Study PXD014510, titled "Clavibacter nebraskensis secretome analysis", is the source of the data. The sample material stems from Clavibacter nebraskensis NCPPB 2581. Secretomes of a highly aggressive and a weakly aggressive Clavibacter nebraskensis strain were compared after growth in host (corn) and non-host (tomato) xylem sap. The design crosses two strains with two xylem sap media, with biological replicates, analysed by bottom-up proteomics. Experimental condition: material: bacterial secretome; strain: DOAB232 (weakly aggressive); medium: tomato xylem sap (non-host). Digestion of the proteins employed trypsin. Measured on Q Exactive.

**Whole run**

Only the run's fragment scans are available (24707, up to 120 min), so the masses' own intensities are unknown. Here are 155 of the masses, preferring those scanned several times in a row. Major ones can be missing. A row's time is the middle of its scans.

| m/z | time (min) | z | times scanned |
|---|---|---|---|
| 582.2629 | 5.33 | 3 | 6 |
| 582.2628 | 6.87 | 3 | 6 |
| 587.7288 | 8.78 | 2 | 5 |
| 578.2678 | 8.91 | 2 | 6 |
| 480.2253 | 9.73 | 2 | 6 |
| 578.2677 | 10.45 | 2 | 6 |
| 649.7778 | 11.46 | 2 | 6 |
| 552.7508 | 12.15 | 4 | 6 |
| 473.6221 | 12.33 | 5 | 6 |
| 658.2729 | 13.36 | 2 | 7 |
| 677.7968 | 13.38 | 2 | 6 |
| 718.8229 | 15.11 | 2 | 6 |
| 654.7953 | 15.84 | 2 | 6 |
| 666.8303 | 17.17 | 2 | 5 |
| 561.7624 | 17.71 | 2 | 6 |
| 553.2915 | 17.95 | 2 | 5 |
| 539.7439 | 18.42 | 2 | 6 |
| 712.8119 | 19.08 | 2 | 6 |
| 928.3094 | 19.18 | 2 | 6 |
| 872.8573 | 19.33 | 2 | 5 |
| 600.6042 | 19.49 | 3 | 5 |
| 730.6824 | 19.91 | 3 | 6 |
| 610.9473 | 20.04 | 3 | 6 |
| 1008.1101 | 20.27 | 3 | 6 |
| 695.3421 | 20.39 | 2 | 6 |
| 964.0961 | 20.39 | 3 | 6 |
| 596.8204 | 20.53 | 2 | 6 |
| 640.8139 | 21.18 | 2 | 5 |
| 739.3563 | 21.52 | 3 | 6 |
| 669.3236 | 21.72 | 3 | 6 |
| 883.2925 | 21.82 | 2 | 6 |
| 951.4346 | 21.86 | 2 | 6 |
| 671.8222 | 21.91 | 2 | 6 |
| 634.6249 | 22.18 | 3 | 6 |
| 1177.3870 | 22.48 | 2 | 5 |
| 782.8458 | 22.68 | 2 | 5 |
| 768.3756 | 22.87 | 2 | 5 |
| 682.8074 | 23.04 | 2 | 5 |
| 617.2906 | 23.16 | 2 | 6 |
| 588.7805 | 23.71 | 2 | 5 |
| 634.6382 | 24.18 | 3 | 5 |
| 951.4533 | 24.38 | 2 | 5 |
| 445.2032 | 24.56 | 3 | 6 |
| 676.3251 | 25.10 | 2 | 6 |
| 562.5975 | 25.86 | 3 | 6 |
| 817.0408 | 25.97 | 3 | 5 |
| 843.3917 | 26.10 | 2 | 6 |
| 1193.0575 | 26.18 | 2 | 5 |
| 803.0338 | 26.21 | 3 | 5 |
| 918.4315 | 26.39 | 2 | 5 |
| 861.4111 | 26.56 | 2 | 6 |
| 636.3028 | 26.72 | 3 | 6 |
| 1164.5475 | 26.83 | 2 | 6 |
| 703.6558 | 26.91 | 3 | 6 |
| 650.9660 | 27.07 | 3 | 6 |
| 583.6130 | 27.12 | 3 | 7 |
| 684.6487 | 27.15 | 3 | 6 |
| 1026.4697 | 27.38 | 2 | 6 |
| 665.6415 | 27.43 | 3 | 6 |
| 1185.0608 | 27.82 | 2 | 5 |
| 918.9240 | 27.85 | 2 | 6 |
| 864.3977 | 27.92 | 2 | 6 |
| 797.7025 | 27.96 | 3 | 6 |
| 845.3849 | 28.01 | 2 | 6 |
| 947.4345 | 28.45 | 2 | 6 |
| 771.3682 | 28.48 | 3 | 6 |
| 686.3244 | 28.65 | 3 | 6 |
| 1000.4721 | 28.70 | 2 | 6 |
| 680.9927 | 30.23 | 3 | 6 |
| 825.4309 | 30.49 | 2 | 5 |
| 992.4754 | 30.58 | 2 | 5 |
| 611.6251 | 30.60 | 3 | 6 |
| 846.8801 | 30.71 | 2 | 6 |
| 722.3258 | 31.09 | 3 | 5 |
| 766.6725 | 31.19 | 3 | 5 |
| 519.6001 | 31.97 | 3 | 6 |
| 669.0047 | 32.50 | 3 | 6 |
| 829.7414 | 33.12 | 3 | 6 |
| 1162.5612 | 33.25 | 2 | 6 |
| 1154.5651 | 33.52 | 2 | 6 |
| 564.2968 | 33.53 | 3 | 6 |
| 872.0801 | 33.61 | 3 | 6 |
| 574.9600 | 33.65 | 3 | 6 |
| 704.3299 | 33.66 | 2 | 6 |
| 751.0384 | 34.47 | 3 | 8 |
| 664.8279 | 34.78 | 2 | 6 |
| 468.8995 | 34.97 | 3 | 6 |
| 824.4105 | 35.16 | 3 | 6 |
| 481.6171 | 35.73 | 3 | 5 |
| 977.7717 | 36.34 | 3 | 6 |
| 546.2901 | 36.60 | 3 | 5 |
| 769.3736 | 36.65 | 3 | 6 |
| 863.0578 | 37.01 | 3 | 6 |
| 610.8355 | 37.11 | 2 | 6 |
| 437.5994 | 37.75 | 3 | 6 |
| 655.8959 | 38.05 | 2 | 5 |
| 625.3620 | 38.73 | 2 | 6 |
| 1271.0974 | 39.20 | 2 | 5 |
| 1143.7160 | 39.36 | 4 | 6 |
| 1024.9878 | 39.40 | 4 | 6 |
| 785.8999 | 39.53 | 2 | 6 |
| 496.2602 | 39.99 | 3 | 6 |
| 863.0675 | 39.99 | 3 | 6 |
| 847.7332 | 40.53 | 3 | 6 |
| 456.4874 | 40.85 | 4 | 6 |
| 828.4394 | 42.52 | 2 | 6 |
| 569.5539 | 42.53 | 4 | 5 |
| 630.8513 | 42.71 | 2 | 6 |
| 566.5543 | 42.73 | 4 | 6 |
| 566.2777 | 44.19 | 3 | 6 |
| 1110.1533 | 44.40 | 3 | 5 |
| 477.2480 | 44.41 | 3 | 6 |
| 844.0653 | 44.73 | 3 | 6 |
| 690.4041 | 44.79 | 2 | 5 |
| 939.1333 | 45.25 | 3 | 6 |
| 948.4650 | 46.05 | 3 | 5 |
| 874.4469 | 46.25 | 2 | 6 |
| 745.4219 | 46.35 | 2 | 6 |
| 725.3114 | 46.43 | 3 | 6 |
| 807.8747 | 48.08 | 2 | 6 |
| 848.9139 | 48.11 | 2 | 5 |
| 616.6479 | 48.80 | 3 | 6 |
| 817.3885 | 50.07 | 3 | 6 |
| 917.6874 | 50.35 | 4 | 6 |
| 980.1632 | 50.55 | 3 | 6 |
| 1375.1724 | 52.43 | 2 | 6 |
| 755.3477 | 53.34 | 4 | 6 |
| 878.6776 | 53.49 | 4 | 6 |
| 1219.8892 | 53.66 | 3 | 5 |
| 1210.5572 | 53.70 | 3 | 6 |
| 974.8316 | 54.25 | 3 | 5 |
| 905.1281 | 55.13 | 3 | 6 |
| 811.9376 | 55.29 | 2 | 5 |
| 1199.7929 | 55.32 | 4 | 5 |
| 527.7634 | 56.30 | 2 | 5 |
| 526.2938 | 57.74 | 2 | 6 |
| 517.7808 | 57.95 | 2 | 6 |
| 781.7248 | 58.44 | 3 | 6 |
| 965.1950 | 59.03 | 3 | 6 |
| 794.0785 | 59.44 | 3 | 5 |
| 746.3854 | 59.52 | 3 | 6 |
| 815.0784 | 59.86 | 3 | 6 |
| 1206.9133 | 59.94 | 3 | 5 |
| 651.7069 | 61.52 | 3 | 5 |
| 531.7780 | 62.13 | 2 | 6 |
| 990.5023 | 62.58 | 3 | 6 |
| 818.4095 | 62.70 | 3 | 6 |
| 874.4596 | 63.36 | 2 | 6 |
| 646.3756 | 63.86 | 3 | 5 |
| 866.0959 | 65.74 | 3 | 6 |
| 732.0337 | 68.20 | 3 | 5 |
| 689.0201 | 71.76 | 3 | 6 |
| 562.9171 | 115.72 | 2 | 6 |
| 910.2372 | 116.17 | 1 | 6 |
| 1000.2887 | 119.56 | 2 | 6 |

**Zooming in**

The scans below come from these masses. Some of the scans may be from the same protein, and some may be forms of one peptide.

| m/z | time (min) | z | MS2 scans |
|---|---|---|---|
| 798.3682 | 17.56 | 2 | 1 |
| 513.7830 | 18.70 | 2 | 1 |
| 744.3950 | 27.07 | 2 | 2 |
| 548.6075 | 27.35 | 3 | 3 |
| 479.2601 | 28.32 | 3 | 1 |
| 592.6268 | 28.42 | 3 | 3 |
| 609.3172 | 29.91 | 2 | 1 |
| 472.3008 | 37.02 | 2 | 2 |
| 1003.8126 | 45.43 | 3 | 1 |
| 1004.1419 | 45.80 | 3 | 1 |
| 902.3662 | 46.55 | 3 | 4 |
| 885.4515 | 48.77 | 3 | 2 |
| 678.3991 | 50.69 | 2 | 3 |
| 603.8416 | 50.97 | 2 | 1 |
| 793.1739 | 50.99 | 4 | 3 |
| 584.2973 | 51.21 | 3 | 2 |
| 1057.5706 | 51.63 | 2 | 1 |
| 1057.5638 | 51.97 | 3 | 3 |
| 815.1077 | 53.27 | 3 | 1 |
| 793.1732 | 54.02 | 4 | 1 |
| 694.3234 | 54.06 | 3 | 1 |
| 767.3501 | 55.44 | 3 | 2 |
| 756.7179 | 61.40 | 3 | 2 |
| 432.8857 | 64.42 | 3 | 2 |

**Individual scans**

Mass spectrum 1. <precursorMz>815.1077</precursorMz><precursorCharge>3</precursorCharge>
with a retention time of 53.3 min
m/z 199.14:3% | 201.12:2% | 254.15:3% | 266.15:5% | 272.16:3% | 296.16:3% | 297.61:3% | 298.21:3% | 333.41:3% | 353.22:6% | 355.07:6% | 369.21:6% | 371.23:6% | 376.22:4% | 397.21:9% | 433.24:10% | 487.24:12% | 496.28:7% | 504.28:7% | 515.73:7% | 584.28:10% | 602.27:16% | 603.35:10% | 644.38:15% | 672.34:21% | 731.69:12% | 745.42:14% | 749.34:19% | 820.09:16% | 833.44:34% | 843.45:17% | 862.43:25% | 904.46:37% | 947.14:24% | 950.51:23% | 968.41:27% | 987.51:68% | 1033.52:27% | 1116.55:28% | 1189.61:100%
Proposed peptide: VVVTAPPAGSYVIGVEAETVAGSAAK, 0.90
From: Secreted serine peptidase, peptidase family S8A (sbtC, A0AAI8ZK15)
Assignments:
m/z 199.14:3% <b(2)> | 201.12:2% <y(2)-NH3> | 254.15:3% <unassigned> | 266.15:5% <internal APP> | 272.16:3% <y(3)-NH3> | 296.16:3% <unassigned> | 297.61:3% <unassigned> | 298.21:3% <b(3)> | 333.41:3% <unassigned> | 353.22:6% <unassigned> | 355.07:6% <unassigned> | 369.21:6% <unassigned> | 371.23:6% <internal VVTA> | 376.22:4% <y(4)> | 397.21:9% <unassigned> | 433.24:10% <y(5)> | 487.24:12% <y(6)-NH3> | 496.28:7% <unassigned> | 504.28:7% <y(6)> | 515.73:7% <unassigned> | 584.28:10% <unassigned> | 602.27:16% <unassigned> | 603.35:10% <y(7)> | 644.38:15% <unassigned> | 672.34:21% <unassigned> | 731.69:12% <unassigned> | 745.42:14% <unassigned> | 749.34:19% <unassigned> | 820.09:16% <unassigned> | 833.44:34% <y(9)> | 843.45:17% <unassigned> | 862.43:25% <unassigned> | 904.46:37% <y(10)> | 947.14:24% <unassigned> | 950.51:23% <unassigned> | 968.41:27% <unassigned> | 987.51:68% <y(21)²⁺> | 1033.52:27% <y(11)> | 1116.55:28% <unassigned> | 1189.61:100% <y(13)>

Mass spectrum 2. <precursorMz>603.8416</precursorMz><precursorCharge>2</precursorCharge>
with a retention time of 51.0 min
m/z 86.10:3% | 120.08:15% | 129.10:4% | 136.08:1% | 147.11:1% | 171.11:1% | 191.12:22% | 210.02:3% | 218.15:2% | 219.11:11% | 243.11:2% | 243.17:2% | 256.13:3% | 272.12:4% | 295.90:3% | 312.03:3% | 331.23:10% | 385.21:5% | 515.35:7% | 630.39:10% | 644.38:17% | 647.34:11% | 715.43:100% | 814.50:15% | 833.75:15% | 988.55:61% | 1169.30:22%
Proposed peptide: AFSSVAEAILAK, 0.99
From: DNA-directed RNA polymerase subunit beta' (rpoC, A0AAI8ZKA0)
Assignments:
m/z 86.10:3% <imm L/I> | 120.08:15% <imm F> | 129.10:4% <y(1)-H2O> | 136.08:1% <unassigned> | 147.11:1% <y(1)> | 171.11:1% <internal VA> | 191.12:22% <a(2)> | 210.02:3% <unassigned> | 218.15:2% <y(2)> | 219.11:11% <b(2)> | 243.11:2% <unassigned> | 243.17:2% <unassigned> | 256.13:3% <unassigned> | 272.12:4% <internal AEA> | 295.90:3% <unassigned> | 312.03:3% <unassigned> | 331.23:10% <y(3)> | 385.21:5% <internal AEAI> | 515.35:7% <y(5)> | 630.39:10% <unassigned> | 644.38:17% <unassigned> | 647.34:11% <unassigned> | 715.43:100% <y(7)> | 814.50:15% <y(8)> | 833.75:15% <unassigned> | 988.55:61% <y(10)> | 1169.30:22% <unassigned>

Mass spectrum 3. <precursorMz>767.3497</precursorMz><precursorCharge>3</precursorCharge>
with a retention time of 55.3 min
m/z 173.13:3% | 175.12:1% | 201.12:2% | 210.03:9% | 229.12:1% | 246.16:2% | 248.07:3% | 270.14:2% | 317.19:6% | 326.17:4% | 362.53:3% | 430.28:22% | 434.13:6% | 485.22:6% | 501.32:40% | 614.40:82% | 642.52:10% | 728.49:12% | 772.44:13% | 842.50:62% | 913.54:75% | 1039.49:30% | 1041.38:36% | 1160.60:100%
Proposed peptide: unidentified

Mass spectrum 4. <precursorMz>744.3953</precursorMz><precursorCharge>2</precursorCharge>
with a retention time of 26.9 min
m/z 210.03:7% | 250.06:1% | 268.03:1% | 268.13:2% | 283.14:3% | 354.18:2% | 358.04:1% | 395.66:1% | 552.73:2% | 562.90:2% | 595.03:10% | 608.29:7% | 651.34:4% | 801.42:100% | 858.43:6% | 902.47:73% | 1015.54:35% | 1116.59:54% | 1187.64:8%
Proposed peptide: AGATATLTPGNTTGVR, 0.90
From: Secreted serine peptidase, peptidase family S8A (sbtC, A0AAI8ZK15)
Assignments:
m/z 210.03:7% <unassigned> | 250.06:1% <unassigned> | 268.03:1% <unassigned> | 268.13:2% <unassigned> | 283.14:3% <b(4)-H2O> | 354.18:2% <b(5)-H2O> | 358.04:1% <unassigned> | 395.66:1% <unassigned> | 552.73:2% <unassigned> | 562.90:2% <unassigned> | 595.03:10% <unassigned> | 608.29:7% <unassigned> | 651.34:4% <unassigned> | 801.42:100% <y(8)> | 858.43:6% <unassigned> | 902.47:73% <y(9)> | 1015.54:35% <y(10)> | 1116.59:54% <y(11)> | 1187.64:8% <y(12)>

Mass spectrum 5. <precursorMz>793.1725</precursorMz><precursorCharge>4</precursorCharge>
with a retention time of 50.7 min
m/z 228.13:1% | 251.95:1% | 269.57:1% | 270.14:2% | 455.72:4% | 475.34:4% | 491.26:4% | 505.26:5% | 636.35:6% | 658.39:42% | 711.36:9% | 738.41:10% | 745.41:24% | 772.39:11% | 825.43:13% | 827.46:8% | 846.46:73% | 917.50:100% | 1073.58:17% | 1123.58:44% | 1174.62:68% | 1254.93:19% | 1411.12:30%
Proposed peptide: VTPAVAGSALAVQVTATASDGQTGVATSPTITAR, 0.60
From: Secreted serine peptidase, peptidase family S8A (sbtC, A0AAI8ZK15), if the peptide is right
Assignments:
m/z 228.13:1% <internal VQ> | 251.95:1% <unassigned> | 269.57:1% <unassigned> | 270.14:2% <internal TPA> | 455.72:4% <unassigned> | 475.34:4% <unassigned> | 491.26:4% <unassigned> | 505.26:5% <unassigned> | 636.35:6% <unassigned> | 658.39:42% <y(6)> | 711.36:9% <unassigned> | 738.41:10% <unassigned> | 745.41:24% <y(7)> | 772.39:11% <y(16)-H2O²⁺> | 825.43:13% <unassigned> | 827.46:8% <unassigned> | 846.46:73% <y(8)> | 917.50:100% <y(9)> | 1073.58:17% <y(11)> | 1123.58:44% <unassigned> | 1174.62:68% <y(12)> | 1254.93:19% <unassigned> | 1411.12:30% <unassigned>

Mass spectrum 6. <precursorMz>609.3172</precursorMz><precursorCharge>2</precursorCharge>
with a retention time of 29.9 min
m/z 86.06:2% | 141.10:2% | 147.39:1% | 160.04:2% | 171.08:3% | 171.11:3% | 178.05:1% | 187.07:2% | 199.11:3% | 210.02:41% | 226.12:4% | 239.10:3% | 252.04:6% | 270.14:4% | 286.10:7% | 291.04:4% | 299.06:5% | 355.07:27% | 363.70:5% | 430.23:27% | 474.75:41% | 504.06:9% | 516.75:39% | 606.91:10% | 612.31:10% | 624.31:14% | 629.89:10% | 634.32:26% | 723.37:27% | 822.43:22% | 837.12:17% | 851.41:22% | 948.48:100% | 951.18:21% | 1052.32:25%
Proposed peptide: TPAPQVAGFSSR, 0.90
From: Secreted serine peptidase, peptidase family S8A (sbtC, A0AAI8ZK15)
Assignments:
m/z 86.06:2% <unassigned> | 141.10:2% <unassigned> | 147.39:1% <unassigned> | 160.04:2% <unassigned> | 171.08:3% <unassigned> | 171.11:3% <a(2)> | 178.05:1% <unassigned> | 187.07:2% <unassigned> | 199.11:3% <b(2)> | 210.02:41% <unassigned> | 226.12:4% <unassigned> | 239.10:3% <unassigned> | 252.04:6% <unassigned> | 270.14:4% <b(3)> | 286.10:7% <unassigned> | 291.04:4% <unassigned> | 299.06:5% <unassigned> | 355.07:27% <unassigned> | 363.70:5% <unassigned> | 430.23:27% <unassigned> | 474.75:41% <y(9)²⁺> | 504.06:9% <unassigned> | 516.75:39% <unassigned> | 606.91:10% <unassigned> | 612.31:10% <unassigned> | 624.31:14% <y(6)> | 629.89:10% <unassigned> | 634.32:26% <unassigned> | 723.37:27% <y(7)> | 822.43:22% <unassigned> | 837.12:17% <unassigned> | 851.41:22% <unassigned> | 948.48:100% <y(9)> | 951.18:21% <unassigned> | 1052.32:25% <unassigned>

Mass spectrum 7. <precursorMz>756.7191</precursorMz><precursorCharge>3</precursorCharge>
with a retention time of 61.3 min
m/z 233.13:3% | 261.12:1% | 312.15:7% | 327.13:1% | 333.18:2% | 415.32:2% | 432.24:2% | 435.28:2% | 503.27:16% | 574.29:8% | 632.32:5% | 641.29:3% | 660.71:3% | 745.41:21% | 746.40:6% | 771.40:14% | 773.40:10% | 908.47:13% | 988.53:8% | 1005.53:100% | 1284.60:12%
Proposed peptide: ALFNETLPVDYPYIEAVADK, 0.90
From: DNA-directed RNA polymerase subunit beta' (rpoC, A0AAI8ZKA0)
Assignments:
m/z 233.13:3% <internal YP-CO> | 261.12:1% <internal YP> | 312.15:7% <internal PVD> | 327.13:1% <unassigned> | 333.18:2% <y(3)> | 415.32:2% <unassigned> | 432.24:2% <y(4)> | 435.28:2% <unassigned> | 503.27:16% <y(9)²⁺> | 574.29:8% <internal PYIEA> | 632.32:5% <y(6)> | 641.29:3% <unassigned> | 660.71:3% <unassigned> | 745.41:21% <y(7)> | 746.40:6% <unassigned> | 771.40:14% <b(7)-H2O> | 773.40:10% <unassigned> | 908.47:13% <y(8)> | 988.53:8% <unassigned> | 1005.53:100% <y(9)> | 1284.60:12% <unassigned>

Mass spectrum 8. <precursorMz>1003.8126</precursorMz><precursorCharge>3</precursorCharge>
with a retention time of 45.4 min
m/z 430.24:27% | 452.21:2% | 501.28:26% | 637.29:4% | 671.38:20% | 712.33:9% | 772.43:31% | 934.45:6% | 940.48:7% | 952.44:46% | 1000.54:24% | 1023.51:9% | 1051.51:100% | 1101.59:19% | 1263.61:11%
Proposed peptide: VTVDGVEHDVPLDGSGNGC(+57.02)TDLTGIAPGTR, 0.90
From: Secreted serine peptidase, peptidase family S8A (sbtC, A0AAI8ZK15)
Assignments:
m/z 430.24:27% <y(4)> | 452.21:2% <unassigned> | 501.28:26% <y(5)> | 637.29:4% <unassigned> | 671.38:20% <y(7)> | 712.33:9% <unassigned> | 772.43:31% <y(8)> | 934.45:6% <unassigned> | 940.48:7% <unassigned> | 952.44:46% <b(9)> | 1000.54:24% <y(10)> | 1023.51:9% <a(10)> | 1051.51:100% <b(10)> | 1101.59:19% <y(11)> | 1263.61:11% <unassigned>

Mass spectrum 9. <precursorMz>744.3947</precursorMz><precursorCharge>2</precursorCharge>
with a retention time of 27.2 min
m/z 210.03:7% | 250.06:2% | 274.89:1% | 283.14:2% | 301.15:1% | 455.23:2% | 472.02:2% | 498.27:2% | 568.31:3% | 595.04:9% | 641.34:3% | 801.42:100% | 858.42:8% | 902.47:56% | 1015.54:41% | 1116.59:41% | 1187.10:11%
The same precursor as scan 4 and at about the same time. Shared peaks include scan 4's y(8), y(9), y(10) and y(11).
Proposed peptide: AGATATLTPGNTTGVR, 0.90
From: Secreted serine peptidase, peptidase family S8A (sbtC, A0AAI8ZK15)
Assignments:
m/z 210.03:7% <unassigned> | 250.06:2% <unassigned> | 274.89:1% <unassigned> | 283.14:2% <b(4)-H2O> | 301.15:1% <b(4)> | 455.23:2% <b(6)-H2O> | 472.02:2% <unassigned> | 498.27:2% <unassigned> | 568.31:3% <b(7)-H2O> | 595.04:9% <unassigned> | 641.34:3% <unassigned> | 801.42:100% <y(8)> | 858.42:8% <unassigned> | 902.47:56% <y(9)> | 1015.54:41% <y(10)> | 1116.59:41% <y(11)> | 1187.10:11% <unassigned>

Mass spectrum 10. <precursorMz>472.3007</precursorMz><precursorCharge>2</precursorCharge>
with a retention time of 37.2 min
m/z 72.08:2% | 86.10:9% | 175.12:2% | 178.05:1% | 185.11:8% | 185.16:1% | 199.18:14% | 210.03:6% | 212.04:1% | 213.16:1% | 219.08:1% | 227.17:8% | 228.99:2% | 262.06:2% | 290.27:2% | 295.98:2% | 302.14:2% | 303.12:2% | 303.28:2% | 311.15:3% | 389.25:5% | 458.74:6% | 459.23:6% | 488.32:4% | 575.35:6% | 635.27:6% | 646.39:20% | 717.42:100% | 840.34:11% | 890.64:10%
Proposed peptide: LLAASITVR, 0.99
From: Secreted serine peptidase, peptidase family S8A (sbtC, A0AAI8ZK15)
Assignments:
m/z 72.08:2% <imm V> | 86.10:9% <imm L/I> | 175.12:2% <y(1)> | 178.05:1% <unassigned> | 185.11:8% <unassigned> | 185.16:1% <unassigned> | 199.18:14% <a(2)> | 210.03:6% <unassigned> | 212.04:1% <unassigned> | 213.16:1% <unassigned> | 219.08:1% <unassigned> | 227.17:8% <b(2)> | 228.99:2% <unassigned> | 262.06:2% <unassigned> | 290.27:2% <unassigned> | 295.98:2% <unassigned> | 302.14:2% <unassigned> | 303.12:2% <unassigned> | 303.28:2% <unassigned> | 311.15:3% <unassigned> | 389.25:5% <unassigned> | 458.74:6% <unassigned> | 459.23:6% <unassigned> | 488.32:4% <y(4)> | 575.35:6% <y(5)> | 635.27:6% <unassigned> | 646.39:20% <y(6)> | 717.42:100% <y(7)> | 840.34:11% <unassigned> | 890.64:10% <unassigned>

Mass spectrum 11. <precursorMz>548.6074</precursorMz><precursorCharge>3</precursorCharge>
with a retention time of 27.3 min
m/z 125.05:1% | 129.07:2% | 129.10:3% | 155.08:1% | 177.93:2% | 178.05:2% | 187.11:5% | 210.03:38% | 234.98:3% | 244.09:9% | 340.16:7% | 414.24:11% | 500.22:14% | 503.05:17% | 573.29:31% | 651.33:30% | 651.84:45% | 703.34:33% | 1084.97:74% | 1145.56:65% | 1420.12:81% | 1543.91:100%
Proposed peptide: GADVGVAGADKPELC(+57.02)GK, 0.90
From: Secreted serine peptidase, peptidase family S8A (sbtC, A0AAI8ZK15)
Assignments:
m/z 125.05:1% <unassigned> | 129.07:2% <b(2)> | 129.10:3% <y(1)-H2O> | 155.08:1% <unassigned> | 177.93:2% <unassigned> | 178.05:2% <unassigned> | 187.11:5% <y(2)-NH3> | 210.03:38% <unassigned> | 234.98:3% <unassigned> | 244.09:9% <b(3)> | 340.16:7% <unassigned> | 414.24:11% <unassigned> | 500.22:14% <unassigned> | 503.05:17% <unassigned> | 573.29:31% <unassigned> | 651.33:30% <y(13)²⁺> | 651.84:45% <unassigned> | 703.34:33% <y(6)> | 1084.97:74% <unassigned> | 1145.56:65% <y(11)> | 1420.12:81% <unassigned> | 1543.91:100% <unassigned>

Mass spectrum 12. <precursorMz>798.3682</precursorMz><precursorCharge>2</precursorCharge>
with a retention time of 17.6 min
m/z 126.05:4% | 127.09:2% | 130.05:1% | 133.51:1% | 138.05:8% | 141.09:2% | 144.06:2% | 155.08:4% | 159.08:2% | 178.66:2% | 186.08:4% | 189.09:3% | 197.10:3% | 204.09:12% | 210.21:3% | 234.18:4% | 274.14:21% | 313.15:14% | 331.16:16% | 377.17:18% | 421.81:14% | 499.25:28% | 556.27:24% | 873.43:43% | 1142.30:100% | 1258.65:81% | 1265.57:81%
Proposed peptide: no reliable match

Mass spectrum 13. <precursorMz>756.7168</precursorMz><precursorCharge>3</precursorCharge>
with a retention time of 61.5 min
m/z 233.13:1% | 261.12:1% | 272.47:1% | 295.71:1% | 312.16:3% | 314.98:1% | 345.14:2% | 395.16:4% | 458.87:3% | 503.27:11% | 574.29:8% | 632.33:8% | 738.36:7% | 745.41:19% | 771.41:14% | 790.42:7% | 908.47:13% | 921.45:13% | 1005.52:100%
Same precursor as scan 7 and at about the same time. Shared peaks include that scan's y(6), y(7), y(8) and y(9).
Proposed peptide: ALFNETLPVDYPYIEAVADK, 0.90
From: DNA-directed RNA polymerase subunit beta' (rpoC, A0AAI8ZKA0)
Assignments:
m/z 233.13:1% <internal YP-CO> | 261.12:1% <internal YP> | 272.47:1% <unassigned> | 295.71:1% <unassigned> | 312.16:3% <internal PVD> | 314.98:1% <unassigned> | 345.14:2% <internal NET> | 395.16:4% <unassigned> | 458.87:3% <unassigned> | 503.27:11% <y(5)> | 574.29:8% <internal PYIEA> | 632.33:8% <y(6)> | 738.36:7% <unassigned> | 745.41:19% <y(7)> | 771.41:14% <b(7)-H2O> | 790.42:7% <unassigned> | 908.47:13% <y(8)> | 921.45:13% <unassigned> | 1005.52:100% <y(9)>

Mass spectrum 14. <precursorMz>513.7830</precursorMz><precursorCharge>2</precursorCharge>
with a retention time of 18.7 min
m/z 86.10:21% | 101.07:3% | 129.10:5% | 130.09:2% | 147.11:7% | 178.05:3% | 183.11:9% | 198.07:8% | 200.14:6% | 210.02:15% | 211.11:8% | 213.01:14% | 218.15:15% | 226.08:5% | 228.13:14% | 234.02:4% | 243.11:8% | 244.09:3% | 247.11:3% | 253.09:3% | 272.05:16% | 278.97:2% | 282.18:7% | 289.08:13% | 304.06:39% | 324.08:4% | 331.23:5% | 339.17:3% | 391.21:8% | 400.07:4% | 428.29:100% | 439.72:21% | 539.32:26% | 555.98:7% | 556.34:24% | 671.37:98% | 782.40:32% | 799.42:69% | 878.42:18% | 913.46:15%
Proposed peptide: LNQDQPLAK, 0.99
From: Large ribosomal subunit protein bL35 (rpmI, A0AAI9EKW7)
Assignments:
m/z 86.10:21% <imm L/I> | 101.07:3% <imm Q> | 129.10:5% <y(1)-H2O> | 130.09:2% <y(1)-NH3> | 147.11:7% <y(1)> | 178.05:3% <unassigned> | 183.11:9% <unassigned> | 198.07:8% <unassigned> | 200.14:6% <a(2)> | 210.02:15% <unassigned> | 211.11:8% <b(2)-NH3> | 213.01:14% <unassigned> | 218.15:15% <y(2)> | 226.08:5% <unassigned> | 228.13:14% <b(2)> | 234.02:4% <unassigned> | 243.11:8% <internal NQ> | 244.09:3% <internal QD> | 247.11:3% <unassigned> | 253.09:3% <unassigned> | 272.05:16% <unassigned> | 278.97:2% <unassigned> | 282.18:7% <internal PLA> | 289.08:13% <unassigned> | 304.06:39% <unassigned> | 324.08:4% <unassigned> | 331.23:5% <y(3)> | 339.17:3% <b(3)-NH3> | 391.21:8% <y(7)-H2O²⁺> | 400.07:4% <unassigned> | 428.29:100% <y(4)> | 439.72:21% <unassigned> | 539.32:26% <y(5)-NH3> | 555.98:7% <unassigned> | 556.34:24% <y(5)> | 671.37:98% <y(6)> | 782.40:32% <y(7)-NH3> | 799.42:69% <y(7)> | 878.42:18% <unassigned> | 913.46:15% <y(8)>

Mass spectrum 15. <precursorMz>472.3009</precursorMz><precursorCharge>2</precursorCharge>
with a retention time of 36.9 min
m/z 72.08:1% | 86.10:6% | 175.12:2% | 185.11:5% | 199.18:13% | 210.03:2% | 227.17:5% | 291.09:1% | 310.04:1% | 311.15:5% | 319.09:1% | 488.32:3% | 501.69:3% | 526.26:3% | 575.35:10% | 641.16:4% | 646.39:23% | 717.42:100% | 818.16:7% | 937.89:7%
The same precursor as scan 10 and at about the same time. Recurring here: that scan's b(2), y(1), y(4), y(5), y(6) and y(7).
Proposed peptide: LLAASITVR, 0.99
From: Secreted serine peptidase, peptidase family S8A (sbtC, A0AAI8ZK15)
Assignments:
m/z 72.08:1% <imm V> | 86.10:6% <imm L/I> | 175.12:2% <y(1)> | 185.11:5% <unassigned> | 199.18:13% <a(2)> | 210.03:2% <unassigned> | 227.17:5% <b(2)> | 291.09:1% <unassigned> | 310.04:1% <unassigned> | 311.15:5% <unassigned> | 319.09:1% <unassigned> | 488.32:3% <y(4)> | 501.69:3% <unassigned> | 526.26:3% <unassigned> | 575.35:10% <y(5)> | 641.16:4% <unassigned> | 646.39:23% <y(6)> | 717.42:100% <y(7)> | 818.16:7% <unassigned> | 937.89:7% <unassigned>

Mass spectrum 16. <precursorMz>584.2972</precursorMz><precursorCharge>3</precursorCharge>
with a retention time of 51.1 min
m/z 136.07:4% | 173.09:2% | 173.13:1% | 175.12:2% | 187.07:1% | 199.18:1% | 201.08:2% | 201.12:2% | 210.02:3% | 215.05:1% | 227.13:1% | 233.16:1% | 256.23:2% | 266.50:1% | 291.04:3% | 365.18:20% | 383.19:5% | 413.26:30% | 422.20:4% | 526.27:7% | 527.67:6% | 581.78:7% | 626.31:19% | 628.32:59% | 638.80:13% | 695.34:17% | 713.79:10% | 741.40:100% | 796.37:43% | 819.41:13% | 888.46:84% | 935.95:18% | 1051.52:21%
Proposed peptide: EGLTVAEYFISTHGAR, 0.90
From: DNA-directed RNA polymerase subunit beta' (rpoC, A0AAI8ZKA0)
Assignments:
m/z 136.07:4% <imm Y> | 173.09:2% <internal AE-CO> | 173.13:1% <internal TV-CO> | 175.12:2% <y(1)> | 187.07:1% <b(2)> | 199.18:1% <unassigned> | 201.08:2% <internal AE> | 201.12:2% <internal TV> | 210.02:3% <unassigned> | 215.05:1% <unassigned> | 227.13:1% <unassigned> | 233.16:1% <unassigned> | 256.23:2% <unassigned> | 266.50:1% <unassigned> | 291.04:3% <unassigned> | 365.18:20% <unassigned> | 383.19:5% <b(4)-H2O> | 413.26:30% <unassigned> | 422.20:4% <unassigned> | 526.27:7% <y(9)²⁺> | 527.67:6% <unassigned> | 581.78:7% <y(10)-H2O²⁺> | 626.31:19% <y(11)²⁺> | 628.32:59% <y(6)> | 638.80:13% <unassigned> | 695.34:17% <unassigned> | 713.79:10% <unassigned> | 741.40:100% <y(7)> | 796.37:43% <unassigned> | 819.41:13% <unassigned> | 888.46:84% <y(8)> | 935.95:18% <unassigned> | 1051.52:21% <y(9)>

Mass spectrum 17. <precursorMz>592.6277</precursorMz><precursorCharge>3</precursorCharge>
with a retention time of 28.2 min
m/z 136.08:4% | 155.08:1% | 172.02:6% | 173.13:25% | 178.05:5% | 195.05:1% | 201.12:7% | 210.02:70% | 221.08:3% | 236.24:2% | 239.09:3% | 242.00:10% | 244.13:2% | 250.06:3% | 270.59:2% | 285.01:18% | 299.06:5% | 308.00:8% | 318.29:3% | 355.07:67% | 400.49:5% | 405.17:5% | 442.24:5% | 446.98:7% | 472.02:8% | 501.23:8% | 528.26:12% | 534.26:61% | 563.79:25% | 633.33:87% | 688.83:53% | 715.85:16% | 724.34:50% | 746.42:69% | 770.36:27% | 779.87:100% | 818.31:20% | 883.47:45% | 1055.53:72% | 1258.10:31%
Proposed peptide: TVQASYAGDHLVGGGTSR, 0.99
From: Secreted serine peptidase, peptidase family S8A (sbtC, A0AAI8ZK15)
Assignments:
m/z 136.08:4% <imm Y> | 155.08:1% <unassigned> | 172.02:6% <unassigned> | 173.13:25% <a(2)> | 178.05:5% <unassigned> | 195.05:1% <unassigned> | 201.12:7% <b(2)> | 210.02:70% <unassigned> | 221.08:3% <unassigned> | 236.24:2% <unassigned> | 239.09:3% <unassigned> | 242.00:10% <unassigned> | 244.13:2% <unassigned> | 250.06:3% <unassigned> | 270.59:2% <unassigned> | 285.01:18% <unassigned> | 299.06:5% <unassigned> | 308.00:8% <unassigned> | 318.29:3% <unassigned> | 355.07:67% <unassigned> | 400.49:5% <unassigned> | 405.17:5% <unassigned> | 442.24:5% <y(9)²⁺> | 446.98:7% <unassigned> | 472.02:8% <unassigned> | 501.23:8% <unassigned> | 528.26:12% <y(11)²⁺> | 534.26:61% <y(6)> | 563.79:25% <y(12)²⁺> | 633.33:87% <y(7)> | 688.83:53% <y(14)²⁺> | 715.85:16% <unassigned> | 724.34:50% <y(15)²⁺> | 746.42:69% <y(8)> | 770.36:27% <unassigned> | 779.87:100% <y(16)-NH3²⁺> | 818.31:20% <unassigned> | 883.47:45% <y(9)> | 1055.53:72% <y(11)> | 1258.10:31% <unassigned>

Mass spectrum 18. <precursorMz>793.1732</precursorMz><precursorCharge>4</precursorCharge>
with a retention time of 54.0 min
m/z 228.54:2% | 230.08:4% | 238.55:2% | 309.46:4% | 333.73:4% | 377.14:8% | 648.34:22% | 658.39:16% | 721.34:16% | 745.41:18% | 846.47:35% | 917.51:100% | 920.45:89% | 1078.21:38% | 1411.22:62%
Proposed peptide: VTPAVAGSALAVQVTATASDGQTGVATSPTITAR, 0.60
From: Secreted serine peptidase, peptidase family S8A (sbtC, A0AAI8ZK15), if the peptide is right
Assignments:
m/z 228.54:2% <unassigned> | 230.08:4% <unassigned> | 238.55:2% <unassigned> | 309.46:4% <unassigned> | 333.73:4% <unassigned> | 377.14:8% <unassigned> | 648.34:22% <unassigned> | 658.39:16% <y(6)> | 721.34:16% <unassigned> | 745.41:18% <y(7)> | 846.47:35% <y(8)> | 917.51:100% <y(9)> | 920.45:89% <unassigned> | 1078.21:38% <unassigned> | 1411.22:62% <unassigned>

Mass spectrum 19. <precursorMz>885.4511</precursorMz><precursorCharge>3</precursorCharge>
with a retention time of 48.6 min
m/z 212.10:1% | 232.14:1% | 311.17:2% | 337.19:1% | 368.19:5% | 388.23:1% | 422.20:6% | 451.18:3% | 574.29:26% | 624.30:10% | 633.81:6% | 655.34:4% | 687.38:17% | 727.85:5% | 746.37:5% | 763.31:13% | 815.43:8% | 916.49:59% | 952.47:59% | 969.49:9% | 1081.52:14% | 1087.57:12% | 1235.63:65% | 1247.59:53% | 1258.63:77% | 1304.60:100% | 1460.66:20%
Proposed peptide: LADGATHLSSGATTLGDGITQLGEGVGR, 0.90
From: Conserved membrane protein (CMN_01045, A0AAI8ZHG2)
Assignments:
m/z 212.10:1% <unassigned> | 232.14:1% <y(2)> | 311.17:2% <unassigned> | 337.19:1% <unassigned> | 368.19:5% <unassigned> | 388.23:1% <y(4)> | 422.20:6% <unassigned> | 451.18:3% <unassigned> | 574.29:26% <y(6)> | 624.30:10% <unassigned> | 633.81:6% <unassigned> | 655.34:4% <unassigned> | 687.38:17% <y(7)> | 727.85:5% <unassigned> | 746.37:5% <unassigned> | 763.31:13% <unassigned> | 815.43:8% <y(8)> | 916.49:59% <y(9)> | 952.47:59% <unassigned> | 969.49:9% <unassigned> | 1081.52:14% <b(12)> | 1087.57:12% <unassigned> | 1235.63:65% <y(26)²⁺> | 1247.59:53% <unassigned> | 1258.63:77% <y(13)> | 1304.60:100% <unassigned> | 1460.66:20% <unassigned>

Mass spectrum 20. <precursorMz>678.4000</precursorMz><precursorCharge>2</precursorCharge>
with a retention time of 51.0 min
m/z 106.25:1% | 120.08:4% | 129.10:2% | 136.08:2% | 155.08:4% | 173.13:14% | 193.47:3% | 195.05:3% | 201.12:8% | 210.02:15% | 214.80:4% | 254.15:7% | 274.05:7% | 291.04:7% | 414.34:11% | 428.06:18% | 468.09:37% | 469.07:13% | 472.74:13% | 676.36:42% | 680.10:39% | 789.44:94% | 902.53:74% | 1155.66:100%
Proposed peptide: TVGPVLLETTLGR, 0.90
From: DNA-directed RNA polymerase subunit beta' (rpoC, A0AAI8ZKA0)
Assignments:
m/z 106.25:1% <unassigned> | 120.08:4% <unassigned> | 129.10:2% <unassigned> | 136.08:2% <unassigned> | 155.08:4% <internal GP> | 173.13:14% <a(2)> | 193.47:3% <unassigned> | 195.05:3% <unassigned> | 201.12:8% <b(2)> | 210.02:15% <unassigned> | 214.80:4% <unassigned> | 254.15:7% <internal VGP> | 274.05:7% <unassigned> | 291.04:7% <unassigned> | 414.34:11% <unassigned> | 428.06:18% <unassigned> | 468.09:37% <unassigned> | 469.07:13% <unassigned> | 472.74:13% <unassigned> | 676.36:42% <y(6)> | 680.10:39% <unassigned> | 789.44:94% <y(7)> | 902.53:74% <y(8)> | 1155.66:100% <y(11)>

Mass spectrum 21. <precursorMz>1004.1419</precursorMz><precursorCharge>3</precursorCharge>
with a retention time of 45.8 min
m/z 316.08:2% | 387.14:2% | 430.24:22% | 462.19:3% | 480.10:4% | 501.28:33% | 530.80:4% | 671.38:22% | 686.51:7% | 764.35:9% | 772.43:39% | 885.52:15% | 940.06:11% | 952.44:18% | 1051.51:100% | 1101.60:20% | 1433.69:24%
Relative to scan 8, the neutral mass is about 0.99 Da heavier. Shared peaks include scan 8's b(9), b(10), y(4), y(5), y(7), y(8) and y(11).
Proposed peptide: VTVDGVEHDVPLDGSGN(+0.98)GC(+57.02)TDLTGIAPGTR, 0.80; alternatively VTVDGVEHDVPLDGSGNGC(+57.02)TDLTGIAPGTR isolated at M+1, 0.05
Deamidation and a 13C precursor both add about 1 Da.
From: Secreted serine peptidase, peptidase family S8A (sbtC, A0AAI8ZK15)
Assignments, assuming the first:
m/z 316.08:2% <unassigned> | 387.14:2% <unassigned> | 430.24:22% <y(4)> | 462.19:3% <unassigned> | 480.10:4% <unassigned> | 501.28:33% <y(5)> | 530.80:4% <unassigned> | 671.38:22% <y(7)> | 686.51:7% <unassigned> | 764.35:9% <unassigned> | 772.43:39% <y(8)> | 885.52:15% <y(9)> | 940.06:11% <unassigned> | 952.44:18% <b(9)> | 1051.51:100% <b(10)> | 1101.60:20% <y(11)> | 1433.69:24% <b(14)>

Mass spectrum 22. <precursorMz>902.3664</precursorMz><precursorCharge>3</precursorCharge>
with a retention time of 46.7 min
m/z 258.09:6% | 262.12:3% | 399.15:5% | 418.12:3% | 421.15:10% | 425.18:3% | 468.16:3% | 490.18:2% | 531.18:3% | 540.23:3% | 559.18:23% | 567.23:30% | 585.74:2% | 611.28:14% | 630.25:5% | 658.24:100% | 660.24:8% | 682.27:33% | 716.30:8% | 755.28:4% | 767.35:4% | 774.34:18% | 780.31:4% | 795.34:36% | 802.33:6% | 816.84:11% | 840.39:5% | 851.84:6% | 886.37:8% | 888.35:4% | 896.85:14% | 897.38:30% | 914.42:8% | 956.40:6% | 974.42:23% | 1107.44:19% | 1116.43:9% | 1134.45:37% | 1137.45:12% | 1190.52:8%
Proposed peptide: unidentified

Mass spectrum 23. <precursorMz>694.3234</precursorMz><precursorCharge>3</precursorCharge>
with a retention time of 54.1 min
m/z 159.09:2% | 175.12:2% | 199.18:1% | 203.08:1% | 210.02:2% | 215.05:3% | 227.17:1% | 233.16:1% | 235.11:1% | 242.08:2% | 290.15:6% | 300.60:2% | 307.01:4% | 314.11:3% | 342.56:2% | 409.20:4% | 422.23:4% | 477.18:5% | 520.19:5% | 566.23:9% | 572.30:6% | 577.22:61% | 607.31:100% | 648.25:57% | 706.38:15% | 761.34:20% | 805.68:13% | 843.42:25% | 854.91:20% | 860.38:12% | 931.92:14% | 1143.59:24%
Proposed peptide: no reliable match

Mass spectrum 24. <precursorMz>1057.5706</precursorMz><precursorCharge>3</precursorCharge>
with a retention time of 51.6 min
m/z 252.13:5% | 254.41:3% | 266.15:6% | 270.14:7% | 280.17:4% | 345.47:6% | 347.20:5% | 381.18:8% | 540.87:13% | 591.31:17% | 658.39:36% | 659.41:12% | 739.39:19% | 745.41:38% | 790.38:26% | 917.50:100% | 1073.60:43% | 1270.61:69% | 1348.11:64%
Proposed peptide: VTPAVAGSALAVQVTATASDGQTGVATSPTITAR isolated at M+1, 0.60
From: Secreted serine peptidase, peptidase family S8A (sbtC, A0AAI8ZK15), if the peptide is right
Assignments:
m/z 252.13:5% <internal TPA-H2O> | 254.41:3% <unassigned> | 266.15:6% <unassigned> | 270.14:7% <internal TPA> | 280.17:4% <b(3)-H2O> | 345.47:6% <unassigned> | 347.20:5% <y(3)> | 381.18:8% <unassigned> | 540.87:13% <unassigned> | 591.31:17% <unassigned> | 658.39:36% <y(6)> | 659.41:12% <unassigned> | 739.39:19% <unassigned> | 745.41:38% <y(7)> | 790.38:26% <unassigned> | 917.50:100% <y(9)> | 1073.60:43% <y(11)> | 1270.61:69% <unassigned> | 1348.11:64% <unassigned>

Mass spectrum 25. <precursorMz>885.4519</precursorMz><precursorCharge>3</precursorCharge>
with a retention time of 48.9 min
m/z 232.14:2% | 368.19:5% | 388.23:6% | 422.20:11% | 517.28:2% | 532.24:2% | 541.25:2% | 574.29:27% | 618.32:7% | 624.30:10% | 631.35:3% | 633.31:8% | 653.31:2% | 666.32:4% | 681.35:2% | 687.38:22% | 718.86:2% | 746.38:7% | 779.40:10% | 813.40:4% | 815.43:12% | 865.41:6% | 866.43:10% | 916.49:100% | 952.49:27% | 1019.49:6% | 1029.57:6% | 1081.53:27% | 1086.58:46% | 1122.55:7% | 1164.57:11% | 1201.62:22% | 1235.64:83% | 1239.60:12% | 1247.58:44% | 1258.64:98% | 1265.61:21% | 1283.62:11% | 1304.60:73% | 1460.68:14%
Same precursor as scan 19 and at about the same time. The peaks in common include scan 19's y(2), y(4), y(6), y(7), y(8), y(9), y(13) and y(26)²⁺.
Proposed peptide: LADGATHLSSGATTLGDGITQLGEGVGR, 0.99
From: Conserved membrane protein (CMN_01045, A0AAI8ZHG2)
Assignments:
m/z 232.14:2% <y(2)> | 368.19:5% <unassigned> | 388.23:6% <y(4)> | 422.20:11% <unassigned> | 517.28:2% <y(5)> | 532.24:2% <unassigned> | 541.25:2% <unassigned> | 574.29:27% <y(6)> | 618.32:7% <unassigned> | 624.30:10% <unassigned> | 631.35:3% <unassigned> | 633.31:8% <b(14)-H2O²⁺> | 653.31:2% <unassigned> | 666.32:4% <b(7)> | 681.35:2% <unassigned> | 687.38:22% <y(7)> | 718.86:2% <unassigned> | 746.38:7% <unassigned> | 779.40:10% <b(8)> | 813.40:4% <b(18)²⁺> | 815.43:12% <y(8)> | 865.41:6% <unassigned> | 866.43:10% <b(9)> | 916.49:100% <y(9)> | 952.49:27% <unassigned> | 1019.49:6% <unassigned> | 1029.57:6% <y(10)> | 1081.53:27% <b(12)> | 1086.58:46% <y(11)> | 1122.55:7% <unassigned> | 1164.57:11% <b(13)-H2O> | 1201.62:22% <y(12)> | 1235.64:83% <y(26)²⁺> | 1239.60:12% <unassigned> | 1247.58:44% <unassigned> | 1258.64:98% <y(13)> | 1265.61:21% <b(14)-H2O> | 1283.62:11% <b(14)> | 1304.60:73% <unassigned> | 1460.68:14% <unassigned>

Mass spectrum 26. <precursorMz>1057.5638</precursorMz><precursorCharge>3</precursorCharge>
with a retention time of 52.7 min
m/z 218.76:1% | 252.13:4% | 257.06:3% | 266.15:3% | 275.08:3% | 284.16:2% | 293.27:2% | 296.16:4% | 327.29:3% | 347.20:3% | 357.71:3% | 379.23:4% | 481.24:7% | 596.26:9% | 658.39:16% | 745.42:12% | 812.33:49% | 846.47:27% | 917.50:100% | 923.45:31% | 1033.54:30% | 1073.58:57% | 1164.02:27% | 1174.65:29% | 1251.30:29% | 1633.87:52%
Proposed peptide: VTPAVAGSALAVQVTATASDGQTGVATSPTITAR isolated at M+1, 0.60
From: Secreted serine peptidase, peptidase family S8A (sbtC, A0AAI8ZK15), if the peptide is right
Assignments:
m/z 218.76:1% <unassigned> | 252.13:4% <unassigned> | 257.06:3% <unassigned> | 266.15:3% <unassigned> | 275.08:3% <unassigned> | 284.16:2% <unassigned> | 293.27:2% <unassigned> | 296.16:4% <unassigned> | 327.29:3% <unassigned> | 347.20:3% <y(3)> | 357.71:3% <unassigned> | 379.23:4% <unassigned> | 481.24:7% <unassigned> | 596.26:9% <unassigned> | 658.39:16% <y(6)> | 745.42:12% <y(7)> | 812.33:49% <unassigned> | 846.47:27% <y(8)> | 917.50:100% <y(9)> | 923.45:31% <unassigned> | 1033.54:30% <unassigned> | 1073.58:57% <y(11)> | 1164.02:27% <unassigned> | 1174.65:29% <y(12)> | 1251.30:29% <unassigned> | 1633.87:52% <unassigned>

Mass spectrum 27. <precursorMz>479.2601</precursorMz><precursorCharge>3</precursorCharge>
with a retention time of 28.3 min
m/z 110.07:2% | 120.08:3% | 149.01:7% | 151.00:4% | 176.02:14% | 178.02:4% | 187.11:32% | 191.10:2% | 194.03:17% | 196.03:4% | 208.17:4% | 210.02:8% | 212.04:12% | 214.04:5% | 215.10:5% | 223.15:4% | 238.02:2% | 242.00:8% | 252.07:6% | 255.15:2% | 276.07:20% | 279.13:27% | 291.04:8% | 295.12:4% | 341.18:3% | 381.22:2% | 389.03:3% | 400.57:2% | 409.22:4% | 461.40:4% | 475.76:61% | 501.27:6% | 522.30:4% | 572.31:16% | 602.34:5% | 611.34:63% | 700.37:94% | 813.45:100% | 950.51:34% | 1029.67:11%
Proposed peptide: DVATVHLQATQPR, 0.99
From: Secreted serine peptidase, peptidase family S8A (sbtC, A0AAI8ZK15)
Assignments:
m/z 110.07:2% <imm H> | 120.08:3% <unassigned> | 149.01:7% <unassigned> | 151.00:4% <unassigned> | 176.02:14% <unassigned> | 178.02:4% <unassigned> | 187.11:32% <a(2)> | 191.10:2% <unassigned> | 194.03:17% <unassigned> | 196.03:4% <unassigned> | 208.17:4% <unassigned> | 210.02:8% <unassigned> | 212.04:12% <unassigned> | 214.04:5% <unassigned> | 215.10:5% <b(2)> | 223.15:4% <unassigned> | 238.02:2% <unassigned> | 242.00:8% <unassigned> | 252.07:6% <unassigned> | 255.15:2% <y(2)-NH3> | 276.07:20% <unassigned> | 279.13:27% <unassigned> | 291.04:8% <unassigned> | 295.12:4% <unassigned> | 341.18:3% <unassigned> | 381.22:2% <unassigned> | 389.03:3% <unassigned> | 400.57:2% <unassigned> | 409.22:4% <internal ATVH> | 461.40:4% <unassigned> | 475.76:61% <y(8)²⁺> | 501.27:6% <y(4)> | 522.30:4% <unassigned> | 572.31:16% <y(5)> | 602.34:5% <y(11)-H2O²⁺> | 611.34:63% <y(11)²⁺> | 700.37:94% <y(6)> | 813.45:100% <y(7)> | 950.51:34% <y(8)> | 1029.67:11% <unassigned>

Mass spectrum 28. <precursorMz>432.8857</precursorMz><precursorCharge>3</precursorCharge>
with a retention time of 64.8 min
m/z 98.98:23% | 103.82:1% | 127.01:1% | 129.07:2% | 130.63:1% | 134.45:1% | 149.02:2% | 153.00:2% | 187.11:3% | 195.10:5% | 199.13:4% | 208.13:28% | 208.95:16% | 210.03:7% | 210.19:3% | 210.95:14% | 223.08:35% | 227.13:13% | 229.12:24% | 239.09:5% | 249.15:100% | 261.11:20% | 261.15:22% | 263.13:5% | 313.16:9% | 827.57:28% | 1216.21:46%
Proposed peptide: no reliable match

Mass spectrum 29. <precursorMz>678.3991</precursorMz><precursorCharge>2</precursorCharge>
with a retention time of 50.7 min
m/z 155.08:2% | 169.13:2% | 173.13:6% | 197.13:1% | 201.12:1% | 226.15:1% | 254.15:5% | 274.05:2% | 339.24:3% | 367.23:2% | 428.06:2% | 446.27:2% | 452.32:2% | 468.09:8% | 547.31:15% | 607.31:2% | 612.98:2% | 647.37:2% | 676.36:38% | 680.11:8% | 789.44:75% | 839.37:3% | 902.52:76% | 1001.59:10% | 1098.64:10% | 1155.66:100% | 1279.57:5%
Same precursor as scan 20 and at about the same time. The peaks in common include scan 20's b(2), y(6), y(7), y(8) and y(11).
Proposed peptide: TVGPVLLETTLGR, 0.99
From: DNA-directed RNA polymerase subunit beta' (rpoC, A0AAI8ZKA0)
Assignments:
m/z 155.08:2% <internal GP> | 169.13:2% <internal PV-CO> | 173.13:6% <a(2)> | 197.13:1% <internal PV> | 201.12:1% <b(2)> | 226.15:1% <unassigned> | 254.15:5% <internal VGP> | 274.05:2% <unassigned> | 339.24:3% <unassigned> | 367.23:2% <internal GPVL> | 428.06:2% <unassigned> | 446.27:2% <y(4)> | 452.32:2% <unassigned> | 468.09:8% <unassigned> | 547.31:15% <y(5)> | 607.31:2% <unassigned> | 612.98:2% <unassigned> | 647.37:2% <unassigned> | 676.36:38% <y(6)> | 680.11:8% <unassigned> | 789.44:75% <y(7)> | 839.37:3% <unassigned> | 902.52:76% <y(8)> | 1001.59:10% <y(9)> | 1098.64:10% <y(10)> | 1155.66:100% <y(11)> | 1279.57:5% <unassigned>

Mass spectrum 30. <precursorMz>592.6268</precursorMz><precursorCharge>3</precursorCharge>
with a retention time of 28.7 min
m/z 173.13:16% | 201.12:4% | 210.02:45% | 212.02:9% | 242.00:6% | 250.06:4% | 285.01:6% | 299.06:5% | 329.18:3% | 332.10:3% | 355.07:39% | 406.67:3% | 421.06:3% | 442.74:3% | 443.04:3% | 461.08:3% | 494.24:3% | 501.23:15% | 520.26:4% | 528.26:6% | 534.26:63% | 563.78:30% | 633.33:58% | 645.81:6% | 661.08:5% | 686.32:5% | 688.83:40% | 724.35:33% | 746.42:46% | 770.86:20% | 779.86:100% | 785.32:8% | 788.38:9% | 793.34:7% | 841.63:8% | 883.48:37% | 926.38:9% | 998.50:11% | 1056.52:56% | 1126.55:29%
Same precursor as scan 17. Recurring here: scan 17's y(6), y(7), y(8), y(9), y(11)²⁺, y(12)²⁺, y(14)²⁺ and y(15)²⁺.
Proposed peptide: TVQASYAGDHLVGGGTSR, 0.99
From: Secreted serine peptidase, peptidase family S8A (sbtC, A0AAI8ZK15)
Assignments:
m/z 173.13:16% <a(2)> | 201.12:4% <b(2)> | 210.02:45% <unassigned> | 212.02:9% <unassigned> | 242.00:6% <unassigned> | 250.06:4% <unassigned> | 285.01:6% <unassigned> | 299.06:5% <unassigned> | 329.18:3% <b(3)> | 332.10:3% <unassigned> | 355.07:39% <unassigned> | 406.67:3% <unassigned> | 421.06:3% <unassigned> | 442.74:3% <unassigned> | 443.04:3% <unassigned> | 461.08:3% <unassigned> | 494.24:3% <unassigned> | 501.23:15% <unassigned> | 520.26:4% <unassigned> | 528.26:6% <y(11)²⁺> | 534.26:63% <y(6)> | 563.78:30% <y(12)²⁺> | 633.33:58% <y(7)> | 645.81:6% <unassigned> | 661.08:5% <unassigned> | 686.32:5% <unassigned> | 688.83:40% <y(14)²⁺> | 724.35:33% <y(15)²⁺> | 746.42:46% <y(8)> | 770.86:20% <unassigned> | 779.86:100% <y(16)-NH3²⁺> | 785.32:8% <unassigned> | 788.38:9% <y(16)²⁺> | 793.34:7% <unassigned> | 841.63:8% <unassigned> | 883.48:37% <y(9)> | 926.38:9% <unassigned> | 998.50:11% <y(10)> | 1056.52:56% <unassigned> | 1126.55:29% <y(12)>

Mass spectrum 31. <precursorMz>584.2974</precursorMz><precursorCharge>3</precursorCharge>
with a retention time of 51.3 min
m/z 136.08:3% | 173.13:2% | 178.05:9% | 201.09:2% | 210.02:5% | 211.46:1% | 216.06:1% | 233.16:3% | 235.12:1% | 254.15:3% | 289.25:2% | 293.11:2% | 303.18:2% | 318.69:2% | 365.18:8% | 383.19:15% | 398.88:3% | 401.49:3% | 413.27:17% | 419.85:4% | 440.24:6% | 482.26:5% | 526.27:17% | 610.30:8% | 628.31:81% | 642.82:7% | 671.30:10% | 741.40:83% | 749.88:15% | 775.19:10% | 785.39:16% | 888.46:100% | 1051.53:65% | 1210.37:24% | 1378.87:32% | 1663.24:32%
Same precursor as scan 16 and at about the same time. The peaks in common include that scan's y(6), y(7), y(8), y(9) and y(9)²⁺.
Proposed peptide: EGLTVAEYFISTHGAR, 0.90
From: DNA-directed RNA polymerase subunit beta' (rpoC, A0AAI8ZKA0)
Assignments:
m/z 136.08:3% <imm Y> | 173.13:2% <unassigned> | 178.05:9% <unassigned> | 201.09:2% <internal AE> | 210.02:5% <unassigned> | 211.46:1% <unassigned> | 216.06:1% <unassigned> | 233.16:3% <unassigned> | 235.12:1% <unassigned> | 254.15:3% <unassigned> | 289.25:2% <unassigned> | 293.11:2% <internal EY> | 303.18:2% <y(3)> | 318.69:2% <unassigned> | 365.18:8% <unassigned> | 383.19:15% <b(4)-H2O> | 398.88:3% <unassigned> | 401.49:3% <unassigned> | 413.27:17% <unassigned> | 419.85:4% <unassigned> | 440.24:6% <y(4)> | 482.26:5% <b(5)-H2O> | 526.27:17% <y(9)²⁺> | 610.30:8% <y(6)-H2O> | 628.31:81% <y(6)> | 642.82:7% <unassigned> | 671.30:10% <unassigned> | 741.40:83% <y(7)> | 749.88:15% <unassigned> | 775.19:10% <unassigned> | 785.39:16% <unassigned> | 888.46:100% <y(8)> | 1051.53:65% <y(9)> | 1210.37:24% <unassigned> | 1378.87:32% <unassigned> | 1663.24:32% <unassigned>

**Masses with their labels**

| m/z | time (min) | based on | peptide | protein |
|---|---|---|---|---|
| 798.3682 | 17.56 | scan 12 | unlabelled | - |
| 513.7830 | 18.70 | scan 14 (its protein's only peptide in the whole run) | LNQDQPLAK | rpmI (rests on one peptide) |
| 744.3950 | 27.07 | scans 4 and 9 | AGATATLTPGNTTGVR | sbtC |
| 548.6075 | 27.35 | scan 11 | GADVGVAGADKPELC(+57.02)GK | sbtC |
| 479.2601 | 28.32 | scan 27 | DVATVHLQATQPR | sbtC |
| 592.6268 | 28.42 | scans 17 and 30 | TVQASYAGDHLVGGGTSR | sbtC |
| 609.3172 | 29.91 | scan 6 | TPAPQVAGFSSR | sbtC |
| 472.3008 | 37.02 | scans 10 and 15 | LLAASITVR | sbtC |
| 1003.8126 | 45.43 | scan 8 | VTVDGVEHDVPLDGSGNGC(+57.02)TDLTGIAPGTR | sbtC |
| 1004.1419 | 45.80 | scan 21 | VTVDGVEHDVPLDGSGN(+0.98)GC(+57.02)TDLTGIAPGTR (uncertain) | sbtC |
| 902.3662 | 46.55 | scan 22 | unlabelled | - |
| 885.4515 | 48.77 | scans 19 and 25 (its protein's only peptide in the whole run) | LADGATHLSSGATTLGDGITQLGEGVGR | Conserved membrane protein (A0AAI8ZHG2) (rests on one peptide) |
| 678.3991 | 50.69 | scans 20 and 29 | TVGPVLLETTLGR | rpoC |
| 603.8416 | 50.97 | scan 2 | AFSSVAEAILAK | rpoC |
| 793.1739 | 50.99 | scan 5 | VTPAVAGSALAVQVTATASDGQTGVATSPTITAR (uncertain) | sbtC, if the peptide is right |
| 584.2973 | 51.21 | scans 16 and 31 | EGLTVAEYFISTHGAR | rpoC |
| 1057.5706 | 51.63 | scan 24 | VTPAVAGSALAVQVTATASDGQTGVATSPTITAR isolated at M+1 (uncertain) | sbtC, if the peptide is right |
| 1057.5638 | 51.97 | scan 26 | VTPAVAGSALAVQVTATASDGQTGVATSPTITAR isolated at M+1 (uncertain) | sbtC, if the peptide is right |
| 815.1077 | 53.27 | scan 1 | VVVTAPPAGSYVIGVEAETVAGSAAK | sbtC |
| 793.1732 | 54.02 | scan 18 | VTPAVAGSALAVQVTATASDGQTGVATSPTITAR (uncertain) | sbtC, if the peptide is right |
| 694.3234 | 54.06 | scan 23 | unlabelled | - |
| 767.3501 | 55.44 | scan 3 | unlabelled | - |
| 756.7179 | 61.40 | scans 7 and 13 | ALFNETLPVDYPYIEAVADK | rpoC |
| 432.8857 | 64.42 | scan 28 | unlabelled | - |

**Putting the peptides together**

- Scans 1, 4, 6, 8, 9, 10, 11, 15, 17, 21, 27 and 30: 8 peptides of Secreted serine peptidase, peptidase family S8A (sbtC, A0AAI8ZK15). These scans cover residues 432-440, 450-466, 540-567, 918-943, 1105-1117 and 1144-1191 of its 1198 residues. Scans 5, 18, 24 and 26 may belong here too.
- Scans 2, 7, 13, 16, 20, 29 and 31: 4 peptides of DNA-directed RNA polymerase subunit beta' (rpoC, A0AAI8ZKA0). These scans cover residues 601-612, 649-681 and 833-848 of its 1299 residues.